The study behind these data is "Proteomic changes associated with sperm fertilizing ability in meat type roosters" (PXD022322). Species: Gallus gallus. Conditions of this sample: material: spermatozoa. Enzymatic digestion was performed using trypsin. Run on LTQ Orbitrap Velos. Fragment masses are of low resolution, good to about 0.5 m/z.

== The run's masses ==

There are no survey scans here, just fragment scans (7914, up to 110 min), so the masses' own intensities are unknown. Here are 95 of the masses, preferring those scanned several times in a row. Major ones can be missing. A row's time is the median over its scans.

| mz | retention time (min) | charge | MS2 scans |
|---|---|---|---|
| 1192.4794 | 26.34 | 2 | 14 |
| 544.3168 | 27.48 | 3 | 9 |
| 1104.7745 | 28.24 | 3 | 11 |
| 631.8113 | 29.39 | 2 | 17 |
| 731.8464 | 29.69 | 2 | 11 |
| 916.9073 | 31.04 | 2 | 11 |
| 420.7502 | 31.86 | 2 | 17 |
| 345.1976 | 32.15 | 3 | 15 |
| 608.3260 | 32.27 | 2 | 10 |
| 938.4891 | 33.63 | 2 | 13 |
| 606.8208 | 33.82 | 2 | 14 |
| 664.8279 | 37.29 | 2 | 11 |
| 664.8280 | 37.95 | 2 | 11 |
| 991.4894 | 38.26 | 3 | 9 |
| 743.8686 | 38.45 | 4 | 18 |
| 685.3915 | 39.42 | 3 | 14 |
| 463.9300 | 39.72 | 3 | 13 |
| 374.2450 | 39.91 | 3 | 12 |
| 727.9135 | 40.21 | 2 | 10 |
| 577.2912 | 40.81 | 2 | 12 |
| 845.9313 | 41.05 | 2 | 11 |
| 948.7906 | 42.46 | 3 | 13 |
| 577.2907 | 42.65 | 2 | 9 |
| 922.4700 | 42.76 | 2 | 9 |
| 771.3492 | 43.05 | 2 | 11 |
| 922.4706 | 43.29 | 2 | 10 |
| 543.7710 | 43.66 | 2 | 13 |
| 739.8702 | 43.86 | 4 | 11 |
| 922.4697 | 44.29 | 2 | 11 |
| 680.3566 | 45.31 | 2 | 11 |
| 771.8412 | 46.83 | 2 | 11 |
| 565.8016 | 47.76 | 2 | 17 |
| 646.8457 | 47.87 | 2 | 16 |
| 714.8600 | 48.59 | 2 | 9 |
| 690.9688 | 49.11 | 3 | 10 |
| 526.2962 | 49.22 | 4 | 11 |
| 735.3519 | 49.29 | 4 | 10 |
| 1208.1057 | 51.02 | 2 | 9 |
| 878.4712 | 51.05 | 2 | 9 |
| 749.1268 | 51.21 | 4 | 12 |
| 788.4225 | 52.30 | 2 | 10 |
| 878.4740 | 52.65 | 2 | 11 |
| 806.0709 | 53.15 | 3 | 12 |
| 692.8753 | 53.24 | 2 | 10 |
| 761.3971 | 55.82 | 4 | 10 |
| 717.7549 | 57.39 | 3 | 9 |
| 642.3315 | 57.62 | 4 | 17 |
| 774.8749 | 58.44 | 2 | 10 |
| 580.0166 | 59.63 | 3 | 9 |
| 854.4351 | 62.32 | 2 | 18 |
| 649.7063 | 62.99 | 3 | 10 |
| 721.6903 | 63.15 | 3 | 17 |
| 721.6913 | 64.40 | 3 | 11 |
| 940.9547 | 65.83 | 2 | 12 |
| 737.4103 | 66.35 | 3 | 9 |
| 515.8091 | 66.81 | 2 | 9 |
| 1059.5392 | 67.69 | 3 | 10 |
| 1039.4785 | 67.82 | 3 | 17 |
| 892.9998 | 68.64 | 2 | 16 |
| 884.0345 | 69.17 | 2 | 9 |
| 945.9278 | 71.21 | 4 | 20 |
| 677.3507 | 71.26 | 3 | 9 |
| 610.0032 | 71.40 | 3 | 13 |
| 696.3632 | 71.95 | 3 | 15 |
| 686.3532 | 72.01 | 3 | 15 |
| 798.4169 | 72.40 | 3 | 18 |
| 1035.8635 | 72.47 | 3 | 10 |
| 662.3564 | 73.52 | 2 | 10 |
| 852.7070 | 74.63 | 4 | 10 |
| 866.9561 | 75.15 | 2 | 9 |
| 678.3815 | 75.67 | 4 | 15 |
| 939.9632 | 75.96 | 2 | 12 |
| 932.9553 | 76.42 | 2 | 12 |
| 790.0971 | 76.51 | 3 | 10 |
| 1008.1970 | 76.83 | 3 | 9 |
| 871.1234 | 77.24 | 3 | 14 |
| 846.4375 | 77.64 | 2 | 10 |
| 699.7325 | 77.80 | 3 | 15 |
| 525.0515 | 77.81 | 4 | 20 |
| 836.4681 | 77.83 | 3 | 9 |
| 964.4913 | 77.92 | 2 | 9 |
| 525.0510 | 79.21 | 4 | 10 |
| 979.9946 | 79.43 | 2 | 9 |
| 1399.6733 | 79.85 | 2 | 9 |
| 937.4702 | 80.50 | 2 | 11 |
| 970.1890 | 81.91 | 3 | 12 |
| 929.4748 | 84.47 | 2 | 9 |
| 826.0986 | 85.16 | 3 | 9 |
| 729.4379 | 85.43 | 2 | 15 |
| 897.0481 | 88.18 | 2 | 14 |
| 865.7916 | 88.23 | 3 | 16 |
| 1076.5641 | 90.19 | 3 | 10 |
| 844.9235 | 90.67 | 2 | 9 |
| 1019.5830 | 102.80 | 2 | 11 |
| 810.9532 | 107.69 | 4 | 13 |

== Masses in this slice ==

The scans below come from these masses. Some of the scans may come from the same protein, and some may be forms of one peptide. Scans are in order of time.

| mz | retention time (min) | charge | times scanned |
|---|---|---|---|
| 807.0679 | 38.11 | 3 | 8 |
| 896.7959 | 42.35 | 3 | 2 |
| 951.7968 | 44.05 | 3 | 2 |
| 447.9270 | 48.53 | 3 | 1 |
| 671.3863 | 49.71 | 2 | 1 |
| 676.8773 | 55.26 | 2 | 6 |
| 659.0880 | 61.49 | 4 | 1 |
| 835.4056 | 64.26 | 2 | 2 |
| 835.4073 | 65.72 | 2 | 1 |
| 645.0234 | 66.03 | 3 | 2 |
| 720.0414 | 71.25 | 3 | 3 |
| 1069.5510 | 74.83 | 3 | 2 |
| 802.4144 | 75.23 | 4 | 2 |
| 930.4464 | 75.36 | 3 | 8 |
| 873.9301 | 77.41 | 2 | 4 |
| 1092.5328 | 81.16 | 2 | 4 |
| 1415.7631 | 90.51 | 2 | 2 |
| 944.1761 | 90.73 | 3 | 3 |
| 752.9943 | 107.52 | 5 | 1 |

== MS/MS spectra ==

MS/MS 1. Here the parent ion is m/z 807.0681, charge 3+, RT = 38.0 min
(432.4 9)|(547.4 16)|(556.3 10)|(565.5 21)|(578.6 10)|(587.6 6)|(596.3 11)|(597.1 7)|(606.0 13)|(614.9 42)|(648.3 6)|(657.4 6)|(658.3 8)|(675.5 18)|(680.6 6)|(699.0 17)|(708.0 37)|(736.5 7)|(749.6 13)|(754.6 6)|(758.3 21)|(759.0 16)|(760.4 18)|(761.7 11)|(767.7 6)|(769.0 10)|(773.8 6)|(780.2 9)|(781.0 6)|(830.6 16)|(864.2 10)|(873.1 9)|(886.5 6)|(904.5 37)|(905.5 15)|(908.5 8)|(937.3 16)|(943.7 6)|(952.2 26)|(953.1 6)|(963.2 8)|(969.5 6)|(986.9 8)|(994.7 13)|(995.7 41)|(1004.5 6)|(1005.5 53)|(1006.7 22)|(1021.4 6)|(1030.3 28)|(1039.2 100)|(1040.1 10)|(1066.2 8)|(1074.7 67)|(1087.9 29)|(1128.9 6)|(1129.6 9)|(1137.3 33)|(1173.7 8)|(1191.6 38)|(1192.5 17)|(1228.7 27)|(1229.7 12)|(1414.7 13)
Possible identities:
#1 TGLASSSRPASNVWTTQQDGEVK, probability 0.99
From: Long-chain-fatty-acid--CoA ligase ACSBG2 (ACSBG2, Q5ZKR7)
Explained peaks:
432.4: y4
547.4: y5
565.5: b12++
596.3: y10++
606.0: b13-H2O++ or y16+++
614.9: b13++
657.4: y6-H2O
675.5: y6
699.0: b14-H2O++
708.0: b14++
749.6: b15-H2O++
754.6: y21+++
758.3: b15++
760.4: b8
830.6: y15++
864.2: b17-H2O++
873.1: b17++
886.5: y8-H2O
904.5: y8
905.5: y8 M+1
908.5: y16++
937.3: b18++
952.2: y17++
994.7: b19++
995.7: y18++
1005.5: y9
1006.7: y9 M+1
1030.3: y19-H2O++
1039.2: y19++
1074.7: y20++
1087.9: b21++
1129.6: b12
1137.3: b22++
1173.7: y10-H2O
1191.6: y10
1192.5: y10 M+1
1228.7: b13
1229.7: b13 M+1
1414.7: b14

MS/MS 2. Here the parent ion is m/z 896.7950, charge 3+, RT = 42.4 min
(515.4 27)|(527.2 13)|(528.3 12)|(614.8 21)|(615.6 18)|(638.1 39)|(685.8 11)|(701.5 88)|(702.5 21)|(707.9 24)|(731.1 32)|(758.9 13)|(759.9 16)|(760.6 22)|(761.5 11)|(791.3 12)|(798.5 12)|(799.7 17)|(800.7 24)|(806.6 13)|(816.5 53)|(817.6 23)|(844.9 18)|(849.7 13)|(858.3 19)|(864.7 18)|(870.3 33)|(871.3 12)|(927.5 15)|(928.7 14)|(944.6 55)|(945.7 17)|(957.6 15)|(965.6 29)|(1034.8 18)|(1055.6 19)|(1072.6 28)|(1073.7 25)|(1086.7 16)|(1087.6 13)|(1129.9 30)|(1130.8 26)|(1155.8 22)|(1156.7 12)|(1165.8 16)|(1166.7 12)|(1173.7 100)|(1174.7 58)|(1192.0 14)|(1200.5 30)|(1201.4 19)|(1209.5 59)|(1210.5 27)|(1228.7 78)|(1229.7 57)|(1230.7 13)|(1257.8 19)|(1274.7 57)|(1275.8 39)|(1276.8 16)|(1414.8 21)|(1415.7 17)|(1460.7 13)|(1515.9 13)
Relative to scan 1, the neutral mass is about 269.18 Da heavier. Recurring here: scan 1's b8, b13, b13++, b14 and b14++. Moved by the same mass: that scan's y4 to 701.5 (y6 here), y5 to 816.5 (y7 here), y6 to 944.6 (y8 here), y9 to 1274.7 (y11 here), y10 to 1460.7 (y12 here).
Possible identities:
#1 TGLASSSRPASNVWTTQQDGEVKLR, probability 0.99
From: Long-chain-fatty-acid--CoA ligase ACSBG2 (ACSBG2, Q5ZKR7)
Explained peaks:
515.4: y4
614.8: b13++
638.1: y11++
701.5: y6
702.5: y6 M+1
707.9: b14++
731.1: y12++
760.6: b8
761.5: b8 M+1
798.5: y7-H2O
816.5: y7
817.6: y7 M+1
927.5: y8-NH3
944.6: y8
945.7: y8 M+1
1055.6: y9-NH3
1072.6: y9
1086.7: y19++
1173.7: y10 or y21++
1209.5: y22++
1228.7: b13
1229.7: b13 M+1
1257.8: b24++ or y11-NH3
1274.7: y11
1275.8: y11 M+1
1414.8: b14
1415.7: b14 M+1
1460.7: y12
1515.9: b15

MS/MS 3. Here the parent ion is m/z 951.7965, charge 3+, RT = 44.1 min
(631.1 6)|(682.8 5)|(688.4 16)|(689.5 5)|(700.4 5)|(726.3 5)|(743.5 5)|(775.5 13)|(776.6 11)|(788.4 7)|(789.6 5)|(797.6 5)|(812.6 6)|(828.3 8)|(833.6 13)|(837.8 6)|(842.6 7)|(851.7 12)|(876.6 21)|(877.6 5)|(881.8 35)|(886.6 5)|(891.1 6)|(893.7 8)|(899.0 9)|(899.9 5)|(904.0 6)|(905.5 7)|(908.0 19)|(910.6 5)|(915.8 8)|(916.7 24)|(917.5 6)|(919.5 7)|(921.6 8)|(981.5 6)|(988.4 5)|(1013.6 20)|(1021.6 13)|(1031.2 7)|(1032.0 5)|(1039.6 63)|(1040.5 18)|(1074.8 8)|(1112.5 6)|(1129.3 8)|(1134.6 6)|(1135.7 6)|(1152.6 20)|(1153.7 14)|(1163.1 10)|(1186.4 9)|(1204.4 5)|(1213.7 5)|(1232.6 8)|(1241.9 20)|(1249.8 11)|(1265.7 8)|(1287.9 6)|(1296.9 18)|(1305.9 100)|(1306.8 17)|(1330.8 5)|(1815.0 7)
Possible identities:
#1 EIIESQKPNQC(cam)C(cam)TLIYTSGTTGQPK, probability 0.99
From: Long-chain-fatty-acid--CoA ligase ACSBG2 (ACSBG2, Q5ZKR7)
Explained peaks:
688.4: y7
689.5: y7 M+1
700.4: b6
775.5: y8
833.6: y22+++
842.6: b14-H2O++
851.7: b14++
876.6: y9
877.6: y9 M+1
899.0: b15-H2O++ or y16-H2O++
908.0: y16++ or b15++
1013.6: y18++
1021.6: b9-H2O or y10-H2O
1031.2: b17-H2O++
1039.6: y10 or b9
1134.6: y11-H2O
1152.6: y11
1153.7: y11 M+1
1232.6: b22-H2O++
1241.9: b22++
1249.8: y22++
1265.7: y12
1296.9: b23-H2O++
1305.9: b23++

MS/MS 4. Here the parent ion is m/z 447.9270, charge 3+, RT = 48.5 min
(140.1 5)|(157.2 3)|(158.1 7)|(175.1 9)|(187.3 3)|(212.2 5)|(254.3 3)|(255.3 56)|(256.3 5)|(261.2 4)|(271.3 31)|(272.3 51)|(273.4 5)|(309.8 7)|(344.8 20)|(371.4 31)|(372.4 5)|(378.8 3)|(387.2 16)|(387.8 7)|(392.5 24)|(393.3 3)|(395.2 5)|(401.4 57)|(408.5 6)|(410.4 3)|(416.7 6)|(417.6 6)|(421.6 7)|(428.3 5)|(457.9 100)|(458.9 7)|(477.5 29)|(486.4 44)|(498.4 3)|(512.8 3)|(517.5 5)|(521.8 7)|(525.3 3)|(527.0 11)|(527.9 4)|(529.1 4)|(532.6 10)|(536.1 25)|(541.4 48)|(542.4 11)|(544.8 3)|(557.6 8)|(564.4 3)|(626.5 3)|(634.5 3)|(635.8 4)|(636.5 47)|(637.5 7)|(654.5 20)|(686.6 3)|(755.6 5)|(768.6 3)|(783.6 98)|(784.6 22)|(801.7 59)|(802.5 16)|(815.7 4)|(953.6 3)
Possible identities:
#1 EVRPTAFLGVPR, probability 0.99
From: Long-chain-fatty-acid--CoA ligase ACSBG2 (ACSBG2, Q5ZKR7)
Explained peaks:
157.2: y1-H2O
175.1: y1
254.3: y2-H2O
255.3: y2-NH3
271.3: y5++
272.3: y2
344.8: y6++
371.4: y3
372.4: y3 M+1
392.5: b7-H2O++
401.4: b7++
457.9: b8++
477.5: b9-H2O++
486.4: b9++
527.0: b10-H2O++
536.1: b10++
541.4: y5
542.4: y5 M+1
557.6: y10++
636.5: b6-H2O
637.5: b6-H2O M+1
654.5: b6
783.6: b7-H2O
784.6: b7-H2O M+1
801.7: b7
802.5: b7 M+1
953.6: b9-H2O

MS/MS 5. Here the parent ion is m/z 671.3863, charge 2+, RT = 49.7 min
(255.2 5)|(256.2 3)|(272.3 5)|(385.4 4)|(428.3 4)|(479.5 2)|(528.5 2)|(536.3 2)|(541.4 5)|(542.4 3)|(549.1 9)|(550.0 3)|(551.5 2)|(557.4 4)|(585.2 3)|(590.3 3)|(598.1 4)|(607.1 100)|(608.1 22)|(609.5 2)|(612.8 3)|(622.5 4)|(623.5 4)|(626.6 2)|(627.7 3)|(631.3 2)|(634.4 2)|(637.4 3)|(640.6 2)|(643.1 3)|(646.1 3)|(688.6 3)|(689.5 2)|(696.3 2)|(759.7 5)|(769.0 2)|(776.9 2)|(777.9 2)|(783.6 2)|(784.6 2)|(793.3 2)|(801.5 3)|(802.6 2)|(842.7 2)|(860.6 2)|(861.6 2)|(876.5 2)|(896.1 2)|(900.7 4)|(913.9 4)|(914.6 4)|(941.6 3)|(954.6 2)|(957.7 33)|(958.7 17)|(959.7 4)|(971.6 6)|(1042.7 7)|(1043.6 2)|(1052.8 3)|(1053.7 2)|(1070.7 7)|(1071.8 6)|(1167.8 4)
The same neutral mass as scan 4, in a different charge state. Recurring here: that scan's b7, y2, y5 and y10++.
Possible identities:
#1 EVRPTAFLGVPR, probability 0.99
From: Long-chain-fatty-acid--CoA ligase ACSBG2 (ACSBG2, Q5ZKR7)
Explained peaks:
255.2: y2-NH3
272.3: y2
385.4: b3
428.3: y4
479.5: y9++
541.4: y5
557.4: y10++
607.1: y11++
637.4: b6-NH3
688.6: y6
689.5: y6 M+1
759.7: y7
801.5: b7
802.6: b7 M+1
860.6: y8
914.6: b8
954.6: b9-NH3
957.7: y9
958.7: y9 M+1
971.6: b9
1052.8: b10-H2O
1070.7: b10
1071.8: b10 M+1
1167.8: b11

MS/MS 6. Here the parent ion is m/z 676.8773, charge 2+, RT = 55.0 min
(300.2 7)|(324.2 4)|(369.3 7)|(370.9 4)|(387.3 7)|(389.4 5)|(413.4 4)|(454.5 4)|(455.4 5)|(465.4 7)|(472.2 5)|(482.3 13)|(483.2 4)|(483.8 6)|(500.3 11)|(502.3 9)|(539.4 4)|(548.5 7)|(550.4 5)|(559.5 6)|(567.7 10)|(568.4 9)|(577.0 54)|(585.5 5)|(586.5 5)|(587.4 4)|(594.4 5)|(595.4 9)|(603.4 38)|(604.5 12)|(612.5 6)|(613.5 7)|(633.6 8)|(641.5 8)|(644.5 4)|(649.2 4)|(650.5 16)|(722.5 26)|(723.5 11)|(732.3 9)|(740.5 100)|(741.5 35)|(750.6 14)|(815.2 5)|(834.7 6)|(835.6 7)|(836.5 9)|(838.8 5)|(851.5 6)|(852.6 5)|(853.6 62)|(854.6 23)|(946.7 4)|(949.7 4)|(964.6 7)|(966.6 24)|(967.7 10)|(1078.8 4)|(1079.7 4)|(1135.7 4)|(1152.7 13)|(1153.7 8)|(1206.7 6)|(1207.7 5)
Possible identities:
#1 SLGELIHTLNGAK, probability 0.99
From: Triosephosphate isomerase (TPI1, P00940)
Explained peaks:
369.3: b4-H2O
370.9: y7++
387.3: b4
389.4: y4
472.2: a5
482.3: b5-H2O
483.2: b5-H2O M+1
483.8: y9++
500.3: b5
502.3: y5
548.5: y10++
577.0: y11++
586.5: y6-NH3
595.4: b6-H2O
603.4: y6
604.5: y6 M+1
613.5: b6
633.6: y12++
722.5: a7 or y7-H2O
740.5: y7
741.5: y7 M+1
750.6: b7
835.6: y8-H2O
836.5: y8-NH3
851.5: b8
853.6: y8
854.6: y8 M+1
946.7: b9-H2O
964.6: b9
966.6: y9
967.7: y9 M+1
1152.7: y11
1153.7: y11 M+1
1206.7: b12
1207.7: b12 M+1

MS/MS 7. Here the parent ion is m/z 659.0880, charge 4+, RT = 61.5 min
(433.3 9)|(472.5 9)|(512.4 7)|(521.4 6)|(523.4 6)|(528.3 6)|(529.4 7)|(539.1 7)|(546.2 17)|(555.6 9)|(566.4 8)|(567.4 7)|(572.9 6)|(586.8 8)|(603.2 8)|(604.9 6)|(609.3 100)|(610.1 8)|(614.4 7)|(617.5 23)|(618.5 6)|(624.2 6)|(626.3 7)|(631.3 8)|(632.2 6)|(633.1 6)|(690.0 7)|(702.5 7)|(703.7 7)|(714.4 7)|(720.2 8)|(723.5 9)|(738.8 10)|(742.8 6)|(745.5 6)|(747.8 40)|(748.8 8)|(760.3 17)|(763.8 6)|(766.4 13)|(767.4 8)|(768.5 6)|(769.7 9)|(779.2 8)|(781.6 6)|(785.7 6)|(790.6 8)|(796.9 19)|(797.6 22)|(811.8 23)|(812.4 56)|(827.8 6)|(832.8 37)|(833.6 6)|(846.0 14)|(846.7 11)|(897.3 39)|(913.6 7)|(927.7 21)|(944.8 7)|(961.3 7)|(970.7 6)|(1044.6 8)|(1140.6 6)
Possible identities:
#1 TVHEVFQEAVSKYGDYYALASKK, probability 0.99
From: Long-chain-fatty-acid--CoA ligase ACSBG2 (ACSBG2, Q5ZKR7)
Explained peaks:
433.3: y4
472.5: y8++
528.3: y5-H2O
546.2: y5
555.6: y15+++
566.4: b5
614.4: b11++
617.5: y6
618.5: y6 M+1
747.8: y13++
760.3: b13++ or y20-H2O+++
766.4: y20+++
796.9: y14++
811.8: y21+++
832.8: y15++
846.0: b15++
897.3: y16++
927.7: b16++
970.7: b8
1044.6: b18++
1140.6: b10

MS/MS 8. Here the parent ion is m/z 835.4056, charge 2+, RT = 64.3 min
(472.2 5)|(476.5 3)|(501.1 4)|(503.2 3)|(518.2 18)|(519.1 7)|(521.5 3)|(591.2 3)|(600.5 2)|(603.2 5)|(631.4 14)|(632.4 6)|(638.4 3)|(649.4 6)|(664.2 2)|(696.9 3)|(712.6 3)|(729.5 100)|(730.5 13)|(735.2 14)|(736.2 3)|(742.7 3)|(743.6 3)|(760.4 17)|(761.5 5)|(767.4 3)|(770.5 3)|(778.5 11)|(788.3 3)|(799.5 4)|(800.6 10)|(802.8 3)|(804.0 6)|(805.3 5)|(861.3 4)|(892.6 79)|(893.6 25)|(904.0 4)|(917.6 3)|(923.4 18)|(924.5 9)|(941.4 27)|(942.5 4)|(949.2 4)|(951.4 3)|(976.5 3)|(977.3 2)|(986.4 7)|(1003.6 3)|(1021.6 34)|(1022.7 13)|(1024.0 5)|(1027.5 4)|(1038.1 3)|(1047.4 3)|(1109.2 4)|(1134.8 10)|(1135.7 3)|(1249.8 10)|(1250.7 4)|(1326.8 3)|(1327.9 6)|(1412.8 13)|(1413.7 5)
Possible identities:
#1 EQYDLEYPLSSAVR, probability 0.99
From: Cilia- and flagella-associated protein 43 (CFAP43, A0A8V0ZJ93)
Explained peaks:
518.2: b4-H2O
519.1: b4-H2O M+1
631.4: b5-H2O
649.4: b5
712.6: y7-NH3
729.5: y7
730.5: y7 M+1
760.4: b6-H2O
778.5: b6
892.6: y8
893.6: y8 M+1
923.4: b7-H2O
924.5: b7-H2O M+1
941.4: b7
942.5: b7 M+1
1003.6: y9-H2O
1021.6: y9
1022.7: y9 M+1
1134.8: y10
1135.7: y10 M+1
1249.8: y11
1250.7: y11 M+1
1412.8: y12
1413.7: y12 M+1

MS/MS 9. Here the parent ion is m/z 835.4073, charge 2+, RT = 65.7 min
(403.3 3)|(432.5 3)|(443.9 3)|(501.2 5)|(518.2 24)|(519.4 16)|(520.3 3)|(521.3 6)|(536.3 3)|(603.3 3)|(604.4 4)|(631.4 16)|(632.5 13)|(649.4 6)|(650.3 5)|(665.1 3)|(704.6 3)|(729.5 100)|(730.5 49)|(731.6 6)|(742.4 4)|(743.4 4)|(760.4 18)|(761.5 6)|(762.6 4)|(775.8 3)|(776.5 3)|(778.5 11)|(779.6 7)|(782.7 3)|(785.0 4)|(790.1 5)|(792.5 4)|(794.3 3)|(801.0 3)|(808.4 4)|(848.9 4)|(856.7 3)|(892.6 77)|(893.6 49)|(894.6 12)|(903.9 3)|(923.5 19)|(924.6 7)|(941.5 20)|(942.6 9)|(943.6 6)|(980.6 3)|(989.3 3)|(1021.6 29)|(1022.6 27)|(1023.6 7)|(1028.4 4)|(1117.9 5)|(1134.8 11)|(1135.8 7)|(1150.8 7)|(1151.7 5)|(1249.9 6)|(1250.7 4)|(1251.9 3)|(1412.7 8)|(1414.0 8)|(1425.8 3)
The same precursor as scan 8. Shared peaks include that scan's b5, b6, b7, y7, y8, y9, y10 and y12.
Possible identities:
#1 EQYDLEYPLSSAVR, probability 0.99
From: Cilia- and flagella-associated protein 43 (CFAP43, A0A8V0ZJ93)
Explained peaks:
403.3: b3-H2O
518.2: b4-H2O
536.3: b4
631.4: b5-H2O
649.4: b5
729.5: y7
730.5: y7 M+1
760.4: b6-H2O
778.5: b6
892.6: y8
893.6: y8 M+1
923.5: b7-H2O
941.5: b7
942.6: b7 M+1
1021.6: y9
1134.8: y10
1135.8: y10 M+1
1412.7: y12

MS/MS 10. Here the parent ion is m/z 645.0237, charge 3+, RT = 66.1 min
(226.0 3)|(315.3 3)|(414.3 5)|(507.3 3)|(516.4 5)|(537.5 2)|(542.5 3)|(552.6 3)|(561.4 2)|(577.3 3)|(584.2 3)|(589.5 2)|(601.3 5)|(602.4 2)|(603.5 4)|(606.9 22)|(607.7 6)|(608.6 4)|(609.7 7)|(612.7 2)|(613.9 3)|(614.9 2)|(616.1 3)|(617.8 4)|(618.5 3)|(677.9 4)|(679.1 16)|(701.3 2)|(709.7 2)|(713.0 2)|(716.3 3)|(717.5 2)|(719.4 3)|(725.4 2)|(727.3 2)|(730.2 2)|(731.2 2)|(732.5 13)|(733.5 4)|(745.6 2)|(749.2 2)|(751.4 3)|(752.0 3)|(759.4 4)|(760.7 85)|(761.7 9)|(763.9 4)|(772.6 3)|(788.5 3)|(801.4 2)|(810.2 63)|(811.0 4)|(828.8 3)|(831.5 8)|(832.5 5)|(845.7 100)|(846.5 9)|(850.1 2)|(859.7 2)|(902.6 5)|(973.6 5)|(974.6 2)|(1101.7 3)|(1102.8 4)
Possible identities:
#1 DKAVYAAIQAAVSEVNKR, probability 0.99
From: Long-chain-fatty-acid--CoA ligase ACSBG2 (ACSBG2, Q5ZKR7)
Explained peaks:
315.3: b3
414.3: b4
606.9: y17+++
679.1: y13++
719.4: b7
732.5: y6
733.5: y6 M+1
760.7: y14++
810.2: y15++
831.5: y7
845.7: y16++
902.6: y8
973.6: y9
974.6: y9 M+1
1101.7: y10
1102.8: b11

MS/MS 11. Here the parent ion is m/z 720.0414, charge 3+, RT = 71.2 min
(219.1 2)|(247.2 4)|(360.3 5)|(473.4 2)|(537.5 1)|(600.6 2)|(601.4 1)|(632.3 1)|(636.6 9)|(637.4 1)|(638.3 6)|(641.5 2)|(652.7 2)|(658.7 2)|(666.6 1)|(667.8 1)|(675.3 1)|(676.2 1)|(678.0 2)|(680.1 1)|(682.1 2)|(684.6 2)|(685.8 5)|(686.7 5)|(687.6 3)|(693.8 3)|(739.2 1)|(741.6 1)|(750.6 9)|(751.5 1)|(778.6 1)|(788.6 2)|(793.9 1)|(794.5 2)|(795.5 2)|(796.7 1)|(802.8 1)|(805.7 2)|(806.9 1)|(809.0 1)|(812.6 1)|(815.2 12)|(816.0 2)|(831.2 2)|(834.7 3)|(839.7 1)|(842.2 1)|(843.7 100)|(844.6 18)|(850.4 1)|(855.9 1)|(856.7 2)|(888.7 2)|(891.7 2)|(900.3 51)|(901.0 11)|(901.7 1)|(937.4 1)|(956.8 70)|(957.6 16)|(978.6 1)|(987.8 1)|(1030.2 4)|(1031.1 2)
Possible identities:
#1 VFLLGEEVAQYDGAYKISR, probability 0.99
From: Pyruvate dehydrogenase E1 component subunit beta (PDHB, A0A1D5P1U2)
Explained peaks:
247.2: b2
360.3: b3
636.6: y11++
638.3: y17+++
685.8: y12++
750.6: y13++
794.5: y7
815.2: y14++
843.7: y15++
900.3: y16++
956.8: y17++
1030.2: y18++

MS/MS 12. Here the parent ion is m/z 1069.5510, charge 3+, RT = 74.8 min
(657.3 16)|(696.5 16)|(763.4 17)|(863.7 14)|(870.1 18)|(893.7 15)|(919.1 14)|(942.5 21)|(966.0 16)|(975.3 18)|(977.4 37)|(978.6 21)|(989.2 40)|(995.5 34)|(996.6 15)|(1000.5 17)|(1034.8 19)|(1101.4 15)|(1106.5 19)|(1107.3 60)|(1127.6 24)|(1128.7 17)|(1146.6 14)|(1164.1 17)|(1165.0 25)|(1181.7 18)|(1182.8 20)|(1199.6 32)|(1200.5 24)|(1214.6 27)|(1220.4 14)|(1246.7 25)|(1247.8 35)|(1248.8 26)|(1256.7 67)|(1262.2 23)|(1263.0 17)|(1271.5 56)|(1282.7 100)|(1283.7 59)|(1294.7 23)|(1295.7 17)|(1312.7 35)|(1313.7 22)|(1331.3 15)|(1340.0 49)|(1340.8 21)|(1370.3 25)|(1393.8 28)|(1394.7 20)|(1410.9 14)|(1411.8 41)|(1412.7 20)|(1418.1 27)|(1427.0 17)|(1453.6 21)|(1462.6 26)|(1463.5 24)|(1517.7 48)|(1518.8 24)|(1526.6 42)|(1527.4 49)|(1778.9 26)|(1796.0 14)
Possible identities:
#1 ELASQHDVDGFLVGGASLKPEFVDIINAKH, probability 0.99
From: Triosephosphate isomerase (TPI1, P00940)
Explained peaks:
763.4: b7-H2O or b15++
870.1: y16++
893.7: y25+++
977.4: b9-H2O
978.6: b9-H2O M+1
989.2: y28+++
995.5: b9
996.6: b9 M+1
1164.1: y22++
1247.8: b24-H2O++
1256.7: b24++
1262.2: y24-H2O++
1271.5: y24++
1282.7: y11
1283.7: y11 M+1
1294.7: b12-H2O
1312.7: b12
1313.7: b12 M+1
1340.0: y25++
1393.8: b13-H2O or y12-NH3
1410.9: y12
1411.8: b13
1412.7: b13 M+1
1427.0: b27++
1462.6: b28++
1526.6: b29++
1778.9: b18-H2O or y17-NH3
1796.0: y17

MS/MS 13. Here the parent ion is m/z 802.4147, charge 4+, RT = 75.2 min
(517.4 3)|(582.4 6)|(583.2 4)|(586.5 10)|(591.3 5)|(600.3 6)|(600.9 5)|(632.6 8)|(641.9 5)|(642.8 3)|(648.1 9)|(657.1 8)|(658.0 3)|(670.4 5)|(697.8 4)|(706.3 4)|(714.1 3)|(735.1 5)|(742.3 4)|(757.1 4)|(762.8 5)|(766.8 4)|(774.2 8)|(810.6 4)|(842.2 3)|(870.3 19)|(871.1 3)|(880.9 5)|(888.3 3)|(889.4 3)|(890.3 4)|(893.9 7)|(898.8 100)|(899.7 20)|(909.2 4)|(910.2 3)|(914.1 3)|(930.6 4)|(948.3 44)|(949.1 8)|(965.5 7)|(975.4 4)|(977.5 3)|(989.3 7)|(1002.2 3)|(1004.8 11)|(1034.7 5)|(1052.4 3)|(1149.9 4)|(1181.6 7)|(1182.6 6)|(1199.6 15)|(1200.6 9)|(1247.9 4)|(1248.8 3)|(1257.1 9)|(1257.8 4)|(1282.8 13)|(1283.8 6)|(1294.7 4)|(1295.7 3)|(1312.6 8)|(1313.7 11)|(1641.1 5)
The same neutral mass as scan 12, in a different charge state and at about the same time. Recurring here: that scan's b12, b24++, y11 and y16++.
Possible identities:
#1 ELASQHDVDGFLVGGASLKPEFVDIINAKH, probability 0.99
From: Triosephosphate isomerase (TPI1, P00940)
Explained peaks:
582.4: y5
810.6: y7
870.3: y16++
898.8: y17++
948.3: y18++
977.5: b9-H2O
1004.8: y19++
1052.4: b10
1149.9: b22++
1181.6: b11-H2O
1199.6: b11
1200.6: b11 M+1
1257.1: b24++
1282.8: y11
1283.8: y11 M+1
1294.7: b12-H2O
1312.6: b12

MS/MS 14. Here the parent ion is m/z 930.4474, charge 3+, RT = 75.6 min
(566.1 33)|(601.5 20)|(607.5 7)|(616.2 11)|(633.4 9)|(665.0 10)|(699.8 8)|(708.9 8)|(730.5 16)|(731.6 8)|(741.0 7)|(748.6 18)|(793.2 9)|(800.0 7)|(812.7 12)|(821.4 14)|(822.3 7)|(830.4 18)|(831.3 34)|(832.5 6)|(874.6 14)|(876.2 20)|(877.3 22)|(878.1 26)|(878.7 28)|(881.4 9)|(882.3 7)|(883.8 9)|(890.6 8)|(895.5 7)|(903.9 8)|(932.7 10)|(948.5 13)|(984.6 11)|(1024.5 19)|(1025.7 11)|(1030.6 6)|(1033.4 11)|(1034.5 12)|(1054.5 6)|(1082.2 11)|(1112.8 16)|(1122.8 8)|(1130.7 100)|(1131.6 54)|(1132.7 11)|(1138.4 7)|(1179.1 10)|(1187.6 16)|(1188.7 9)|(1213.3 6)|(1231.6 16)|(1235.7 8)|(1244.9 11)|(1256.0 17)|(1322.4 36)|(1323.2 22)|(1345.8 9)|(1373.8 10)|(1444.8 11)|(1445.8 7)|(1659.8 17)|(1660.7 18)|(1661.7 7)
Possible identities:
#1 YKDLIDEFYADANTPTTTENALRQ, probability 0.99
From: a variant or close relative of Long-chain-fatty-acid--CoA ligase ACSBG2 (ACSBG2, Q5ZKR7)
Explained peaks:
566.1: y10++
601.5: y5
633.4: b5
708.9: y13++
730.5: y6
731.6: y6 M+1
748.6: b6
793.2: y15-H2O++
821.4: b14-H2O++
830.4: b14++
831.3: y7
874.6: y16-H2O++
877.3: b7
883.8: y16++
932.7: y8
1024.5: b8
1025.7: b8 M+1
1030.6: b18++
1033.4: y9
1130.7: y10
1131.6: y10 M+1
1187.6: b9 or b21++
1231.6: y11
1322.4: b23++
1345.8: y12
1373.8: b11
1444.8: b12
1445.8: b12 M+1
1659.8: b14
1660.7: b14 M+1

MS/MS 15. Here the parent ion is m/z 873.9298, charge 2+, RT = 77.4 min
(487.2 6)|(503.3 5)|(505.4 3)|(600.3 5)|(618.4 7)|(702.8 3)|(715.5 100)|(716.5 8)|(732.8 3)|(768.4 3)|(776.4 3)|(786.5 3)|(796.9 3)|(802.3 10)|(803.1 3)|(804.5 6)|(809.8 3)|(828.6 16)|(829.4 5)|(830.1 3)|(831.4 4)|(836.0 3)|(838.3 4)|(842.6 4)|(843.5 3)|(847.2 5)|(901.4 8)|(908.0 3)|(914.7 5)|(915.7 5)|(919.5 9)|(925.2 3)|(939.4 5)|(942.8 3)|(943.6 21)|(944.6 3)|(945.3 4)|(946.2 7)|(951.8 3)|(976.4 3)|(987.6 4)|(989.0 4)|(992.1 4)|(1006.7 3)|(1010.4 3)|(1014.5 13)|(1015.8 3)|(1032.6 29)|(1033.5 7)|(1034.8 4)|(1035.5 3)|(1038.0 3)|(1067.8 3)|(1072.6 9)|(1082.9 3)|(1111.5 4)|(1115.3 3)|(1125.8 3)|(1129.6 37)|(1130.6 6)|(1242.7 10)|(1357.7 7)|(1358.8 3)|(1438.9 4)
Possible identities:
#1 EFLDLGEDIPDSQLR, probability 0.99
From: Long-chain-fatty-acid--CoA ligase ACSBG2 (ACSBG2, Q5ZKR7)
Explained peaks:
503.3: y4
505.4: b4
715.5: y6
716.5: y6 M+1
786.5: b7-H2O
804.5: b7
828.6: y7
829.4: y7 M+1
901.4: b8-H2O
919.5: b8
943.6: y8
944.6: y8 M+1
1014.5: b9-H2O
1032.6: b9
1033.5: b9 M+1
1072.6: y9
1129.6: y10
1130.6: y10 M+1
1242.7: y11
1357.7: y12
1358.8: y12 M+1

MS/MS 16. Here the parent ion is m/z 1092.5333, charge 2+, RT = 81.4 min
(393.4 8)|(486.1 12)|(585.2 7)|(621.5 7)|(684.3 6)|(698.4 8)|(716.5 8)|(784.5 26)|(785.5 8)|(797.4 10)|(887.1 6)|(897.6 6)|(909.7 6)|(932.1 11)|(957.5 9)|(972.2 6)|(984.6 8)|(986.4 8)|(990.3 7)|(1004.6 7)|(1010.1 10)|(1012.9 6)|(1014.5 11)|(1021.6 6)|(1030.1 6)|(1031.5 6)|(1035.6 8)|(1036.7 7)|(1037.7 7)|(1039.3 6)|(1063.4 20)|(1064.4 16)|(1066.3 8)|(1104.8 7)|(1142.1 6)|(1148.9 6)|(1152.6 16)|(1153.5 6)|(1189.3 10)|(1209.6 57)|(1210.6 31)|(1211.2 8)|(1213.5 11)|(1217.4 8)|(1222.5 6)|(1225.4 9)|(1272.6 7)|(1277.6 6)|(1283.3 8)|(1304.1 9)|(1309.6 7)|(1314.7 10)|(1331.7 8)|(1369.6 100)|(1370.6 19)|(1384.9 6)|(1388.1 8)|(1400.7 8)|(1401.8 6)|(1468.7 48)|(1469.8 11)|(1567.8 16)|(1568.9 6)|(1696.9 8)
Possible identities:
#1 LSADTEVVC(cam)GAPSIYLDFAR, probability 0.99
From: Triosephosphate isomerase (TPI1, P00940)
Explained peaks:
393.4: y3
621.5: y5
698.4: b7-H2O
716.5: b7
784.5: y6 or y14++
797.4: b8-H2O
897.6: y7
957.5: b9-H2O
984.6: y8
1014.5: b10-H2O
1152.6: y10
1153.5: y10 M+1
1209.6: y11
1210.6: y11 M+1
1369.6: y12
1370.6: y12 M+1
1400.7: b14
1401.8: b14 M+1
1468.7: y13
1469.8: y13 M+1
1567.8: y14
1568.9: y14 M+1
1696.9: y15

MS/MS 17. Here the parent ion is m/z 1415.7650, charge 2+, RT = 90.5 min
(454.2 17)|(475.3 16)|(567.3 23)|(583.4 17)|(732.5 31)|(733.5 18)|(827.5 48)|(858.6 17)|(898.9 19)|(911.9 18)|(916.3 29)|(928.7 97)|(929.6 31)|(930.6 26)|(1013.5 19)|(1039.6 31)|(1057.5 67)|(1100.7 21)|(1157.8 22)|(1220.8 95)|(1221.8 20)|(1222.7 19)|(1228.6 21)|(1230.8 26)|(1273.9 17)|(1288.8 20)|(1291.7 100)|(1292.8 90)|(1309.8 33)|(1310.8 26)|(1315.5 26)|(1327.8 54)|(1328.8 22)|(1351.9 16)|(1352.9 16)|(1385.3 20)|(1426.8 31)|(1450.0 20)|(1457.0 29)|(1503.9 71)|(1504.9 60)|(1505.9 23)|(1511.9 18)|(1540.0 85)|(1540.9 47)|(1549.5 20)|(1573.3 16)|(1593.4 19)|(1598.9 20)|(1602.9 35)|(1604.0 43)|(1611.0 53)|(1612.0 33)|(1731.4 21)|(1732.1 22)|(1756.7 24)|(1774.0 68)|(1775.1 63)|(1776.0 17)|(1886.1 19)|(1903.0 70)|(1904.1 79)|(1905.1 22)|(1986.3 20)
Possible identities:
#1 AIADNVKDWSKVVLAYEPVWAIGTGK, probability 0.99
From: Triosephosphate isomerase (TPI1, P00940)
Explained peaks:
475.3: y5
567.3: b6-NH3
732.5: y7
733.5: y7 M+1
827.5: b8
928.7: y9
929.6: y9 M+1
1013.5: b9
1039.6: y10-H2O
1057.5: y10
1100.7: b10
1220.8: y11
1221.8: y11 M+1
1228.6: b11
1230.8: y22++
1291.7: y12
1292.8: y12 M+1
1309.8: b12-H2O
1310.8: b12-H2O M+1
1327.8: b12
1328.8: b12 M+1
1426.8: b13
1503.9: y14
1504.9: y14 M+1
1511.9: a14
1540.0: b14
1540.9: b14 M+1
1602.9: y15
1611.0: b15
1612.0: b15 M+1
1774.0: b16
1775.1: b16 M+1
1886.1: b17-NH3
1903.0: b17
1904.1: b17 M+1

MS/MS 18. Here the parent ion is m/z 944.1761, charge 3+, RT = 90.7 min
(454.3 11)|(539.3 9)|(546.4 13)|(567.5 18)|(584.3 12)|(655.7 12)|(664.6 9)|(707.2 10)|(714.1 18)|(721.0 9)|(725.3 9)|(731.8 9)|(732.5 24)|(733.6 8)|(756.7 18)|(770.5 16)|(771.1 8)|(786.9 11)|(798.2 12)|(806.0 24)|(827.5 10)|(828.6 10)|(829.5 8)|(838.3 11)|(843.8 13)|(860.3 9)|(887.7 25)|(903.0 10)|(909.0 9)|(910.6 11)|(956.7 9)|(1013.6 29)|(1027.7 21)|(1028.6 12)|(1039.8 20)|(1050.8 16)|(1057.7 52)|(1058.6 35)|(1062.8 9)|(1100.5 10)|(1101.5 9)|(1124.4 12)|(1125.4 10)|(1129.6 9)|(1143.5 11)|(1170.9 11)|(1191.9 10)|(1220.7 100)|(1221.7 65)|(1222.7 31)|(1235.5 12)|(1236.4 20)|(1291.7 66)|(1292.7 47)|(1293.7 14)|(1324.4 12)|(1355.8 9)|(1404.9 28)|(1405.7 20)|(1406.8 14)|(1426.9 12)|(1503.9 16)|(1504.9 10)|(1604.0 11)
The same neutral mass as scan 17, in a different charge state and at about the same time. Shared peaks include scan 17's b9, b10, b13, y7, y10, y11, y12 and y14.
Possible identities:
#1 AIADNVKDWSKVVLAYEPVWAIGTGK, probability 0.90
From: Triosephosphate isomerase (TPI1, P00940)
Explained peaks:
546.4: y6
584.3: b6
664.6: b12++
714.1: b13++
732.5: y7
733.6: y7 M+1
770.5: b14++
806.0: b15++
827.5: b8
887.7: b16++
910.6: y9-H2O
1013.6: b9
1057.7: y10
1058.6: y10 M+1
1100.5: b10
1124.4: y20++
1220.7: y11
1221.7: y11 M+1
1235.5: b22++
1291.7: y12
1292.7: y12 M+1
1404.9: y13
1426.9: b13
1503.9: y14
1504.9: y14 M+1

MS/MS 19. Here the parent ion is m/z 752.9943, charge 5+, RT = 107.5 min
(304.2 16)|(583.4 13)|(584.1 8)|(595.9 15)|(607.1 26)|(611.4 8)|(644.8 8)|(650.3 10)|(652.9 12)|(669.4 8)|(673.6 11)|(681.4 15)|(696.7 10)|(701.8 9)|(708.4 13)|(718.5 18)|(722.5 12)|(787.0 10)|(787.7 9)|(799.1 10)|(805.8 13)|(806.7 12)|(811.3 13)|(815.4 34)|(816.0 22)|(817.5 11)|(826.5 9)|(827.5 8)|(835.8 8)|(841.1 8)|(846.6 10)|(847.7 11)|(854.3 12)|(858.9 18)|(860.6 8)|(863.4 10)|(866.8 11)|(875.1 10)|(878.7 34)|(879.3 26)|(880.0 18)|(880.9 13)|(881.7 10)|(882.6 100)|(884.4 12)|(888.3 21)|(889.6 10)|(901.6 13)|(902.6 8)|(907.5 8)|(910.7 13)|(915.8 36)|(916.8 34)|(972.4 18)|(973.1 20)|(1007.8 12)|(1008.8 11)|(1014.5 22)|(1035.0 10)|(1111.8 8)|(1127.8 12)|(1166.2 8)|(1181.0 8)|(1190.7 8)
Possible identities:
#1 HVFGESDELIGQKVAHALAEGLGVIAC(cam)IGEKLDER, probability 0.99
From: Triosephosphate isomerase (TPI1, P00940)
Explained peaks:
304.2: y2
815.4: y15++
846.6: y7
915.8: y17++
972.4: y18++
1007.8: y19++
1014.5: b9
1111.8: y21++
1190.7: y10

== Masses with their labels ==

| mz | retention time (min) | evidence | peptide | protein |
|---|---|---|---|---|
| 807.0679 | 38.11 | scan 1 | TGLASSSRPASNVWTTQQDGEVK | ACSBG2 |
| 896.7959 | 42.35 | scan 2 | TGLASSSRPASNVWTTQQDGEVKLR | ACSBG2 |
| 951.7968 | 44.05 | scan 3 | EIIESQKPNQC(cam)C(cam)TLIYTSGTTGQPK | ACSBG2 |
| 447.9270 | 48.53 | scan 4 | EVRPTAFLGVPR | ACSBG2 |
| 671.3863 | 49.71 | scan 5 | EVRPTAFLGVPR | ACSBG2 |
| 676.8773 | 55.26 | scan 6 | SLGELIHTLNGAK | TPI1 |
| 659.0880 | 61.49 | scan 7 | TVHEVFQEAVSKYGDYYALASKK | ACSBG2 |
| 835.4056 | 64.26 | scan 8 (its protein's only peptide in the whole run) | EQYDLEYPLSSAVR | CFAP43 (rests on one peptide) |
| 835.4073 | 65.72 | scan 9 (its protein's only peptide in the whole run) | EQYDLEYPLSSAVR | CFAP43 (rests on one peptide) |
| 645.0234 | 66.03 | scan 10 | DKAVYAAIQAAVSEVNKR | ACSBG2 |
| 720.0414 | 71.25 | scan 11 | VFLLGEEVAQYDGAYKISR | PDHB |
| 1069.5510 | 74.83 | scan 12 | ELASQHDVDGFLVGGASLKPEFVDIINAKH | TPI1 |
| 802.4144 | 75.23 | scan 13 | ELASQHDVDGFLVGGASLKPEFVDIINAKH | TPI1 |
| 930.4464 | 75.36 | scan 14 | YKDLIDEFYADANTPTTTENALRQ | a variant or close relative of ACSBG2 |
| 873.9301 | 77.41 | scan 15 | EFLDLGEDIPDSQLR | ACSBG2 |
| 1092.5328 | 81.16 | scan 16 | LSADTEVVC(cam)GAPSIYLDFAR | TPI1 |
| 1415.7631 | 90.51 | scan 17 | AIADNVKDWSKVVLAYEPVWAIGTGK | TPI1 |
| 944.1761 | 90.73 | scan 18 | AIADNVKDWSKVVLAYEPVWAIGTGK | TPI1 |
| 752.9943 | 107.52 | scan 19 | HVFGESDELIGQKVAHALAEGLGVIAC(cam)IGEKLDER | TPI1 |

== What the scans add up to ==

- Scans 1, 2, 3, 4, 5, 7, 10, 14 and 15: 8 peptides of Long-chain-fatty-acid--CoA ligase ACSBG2 (ACSBG2, Q5ZKR7) or of its close relatives.
- Scans 6, 12, 13, 16, 17, 18 and 19: 5 peptides of Triosephosphate isomerase (TPI1, P00940). These scans cover residues 20-52, 100-134, 149-174 and 219-248 of its 248 residues.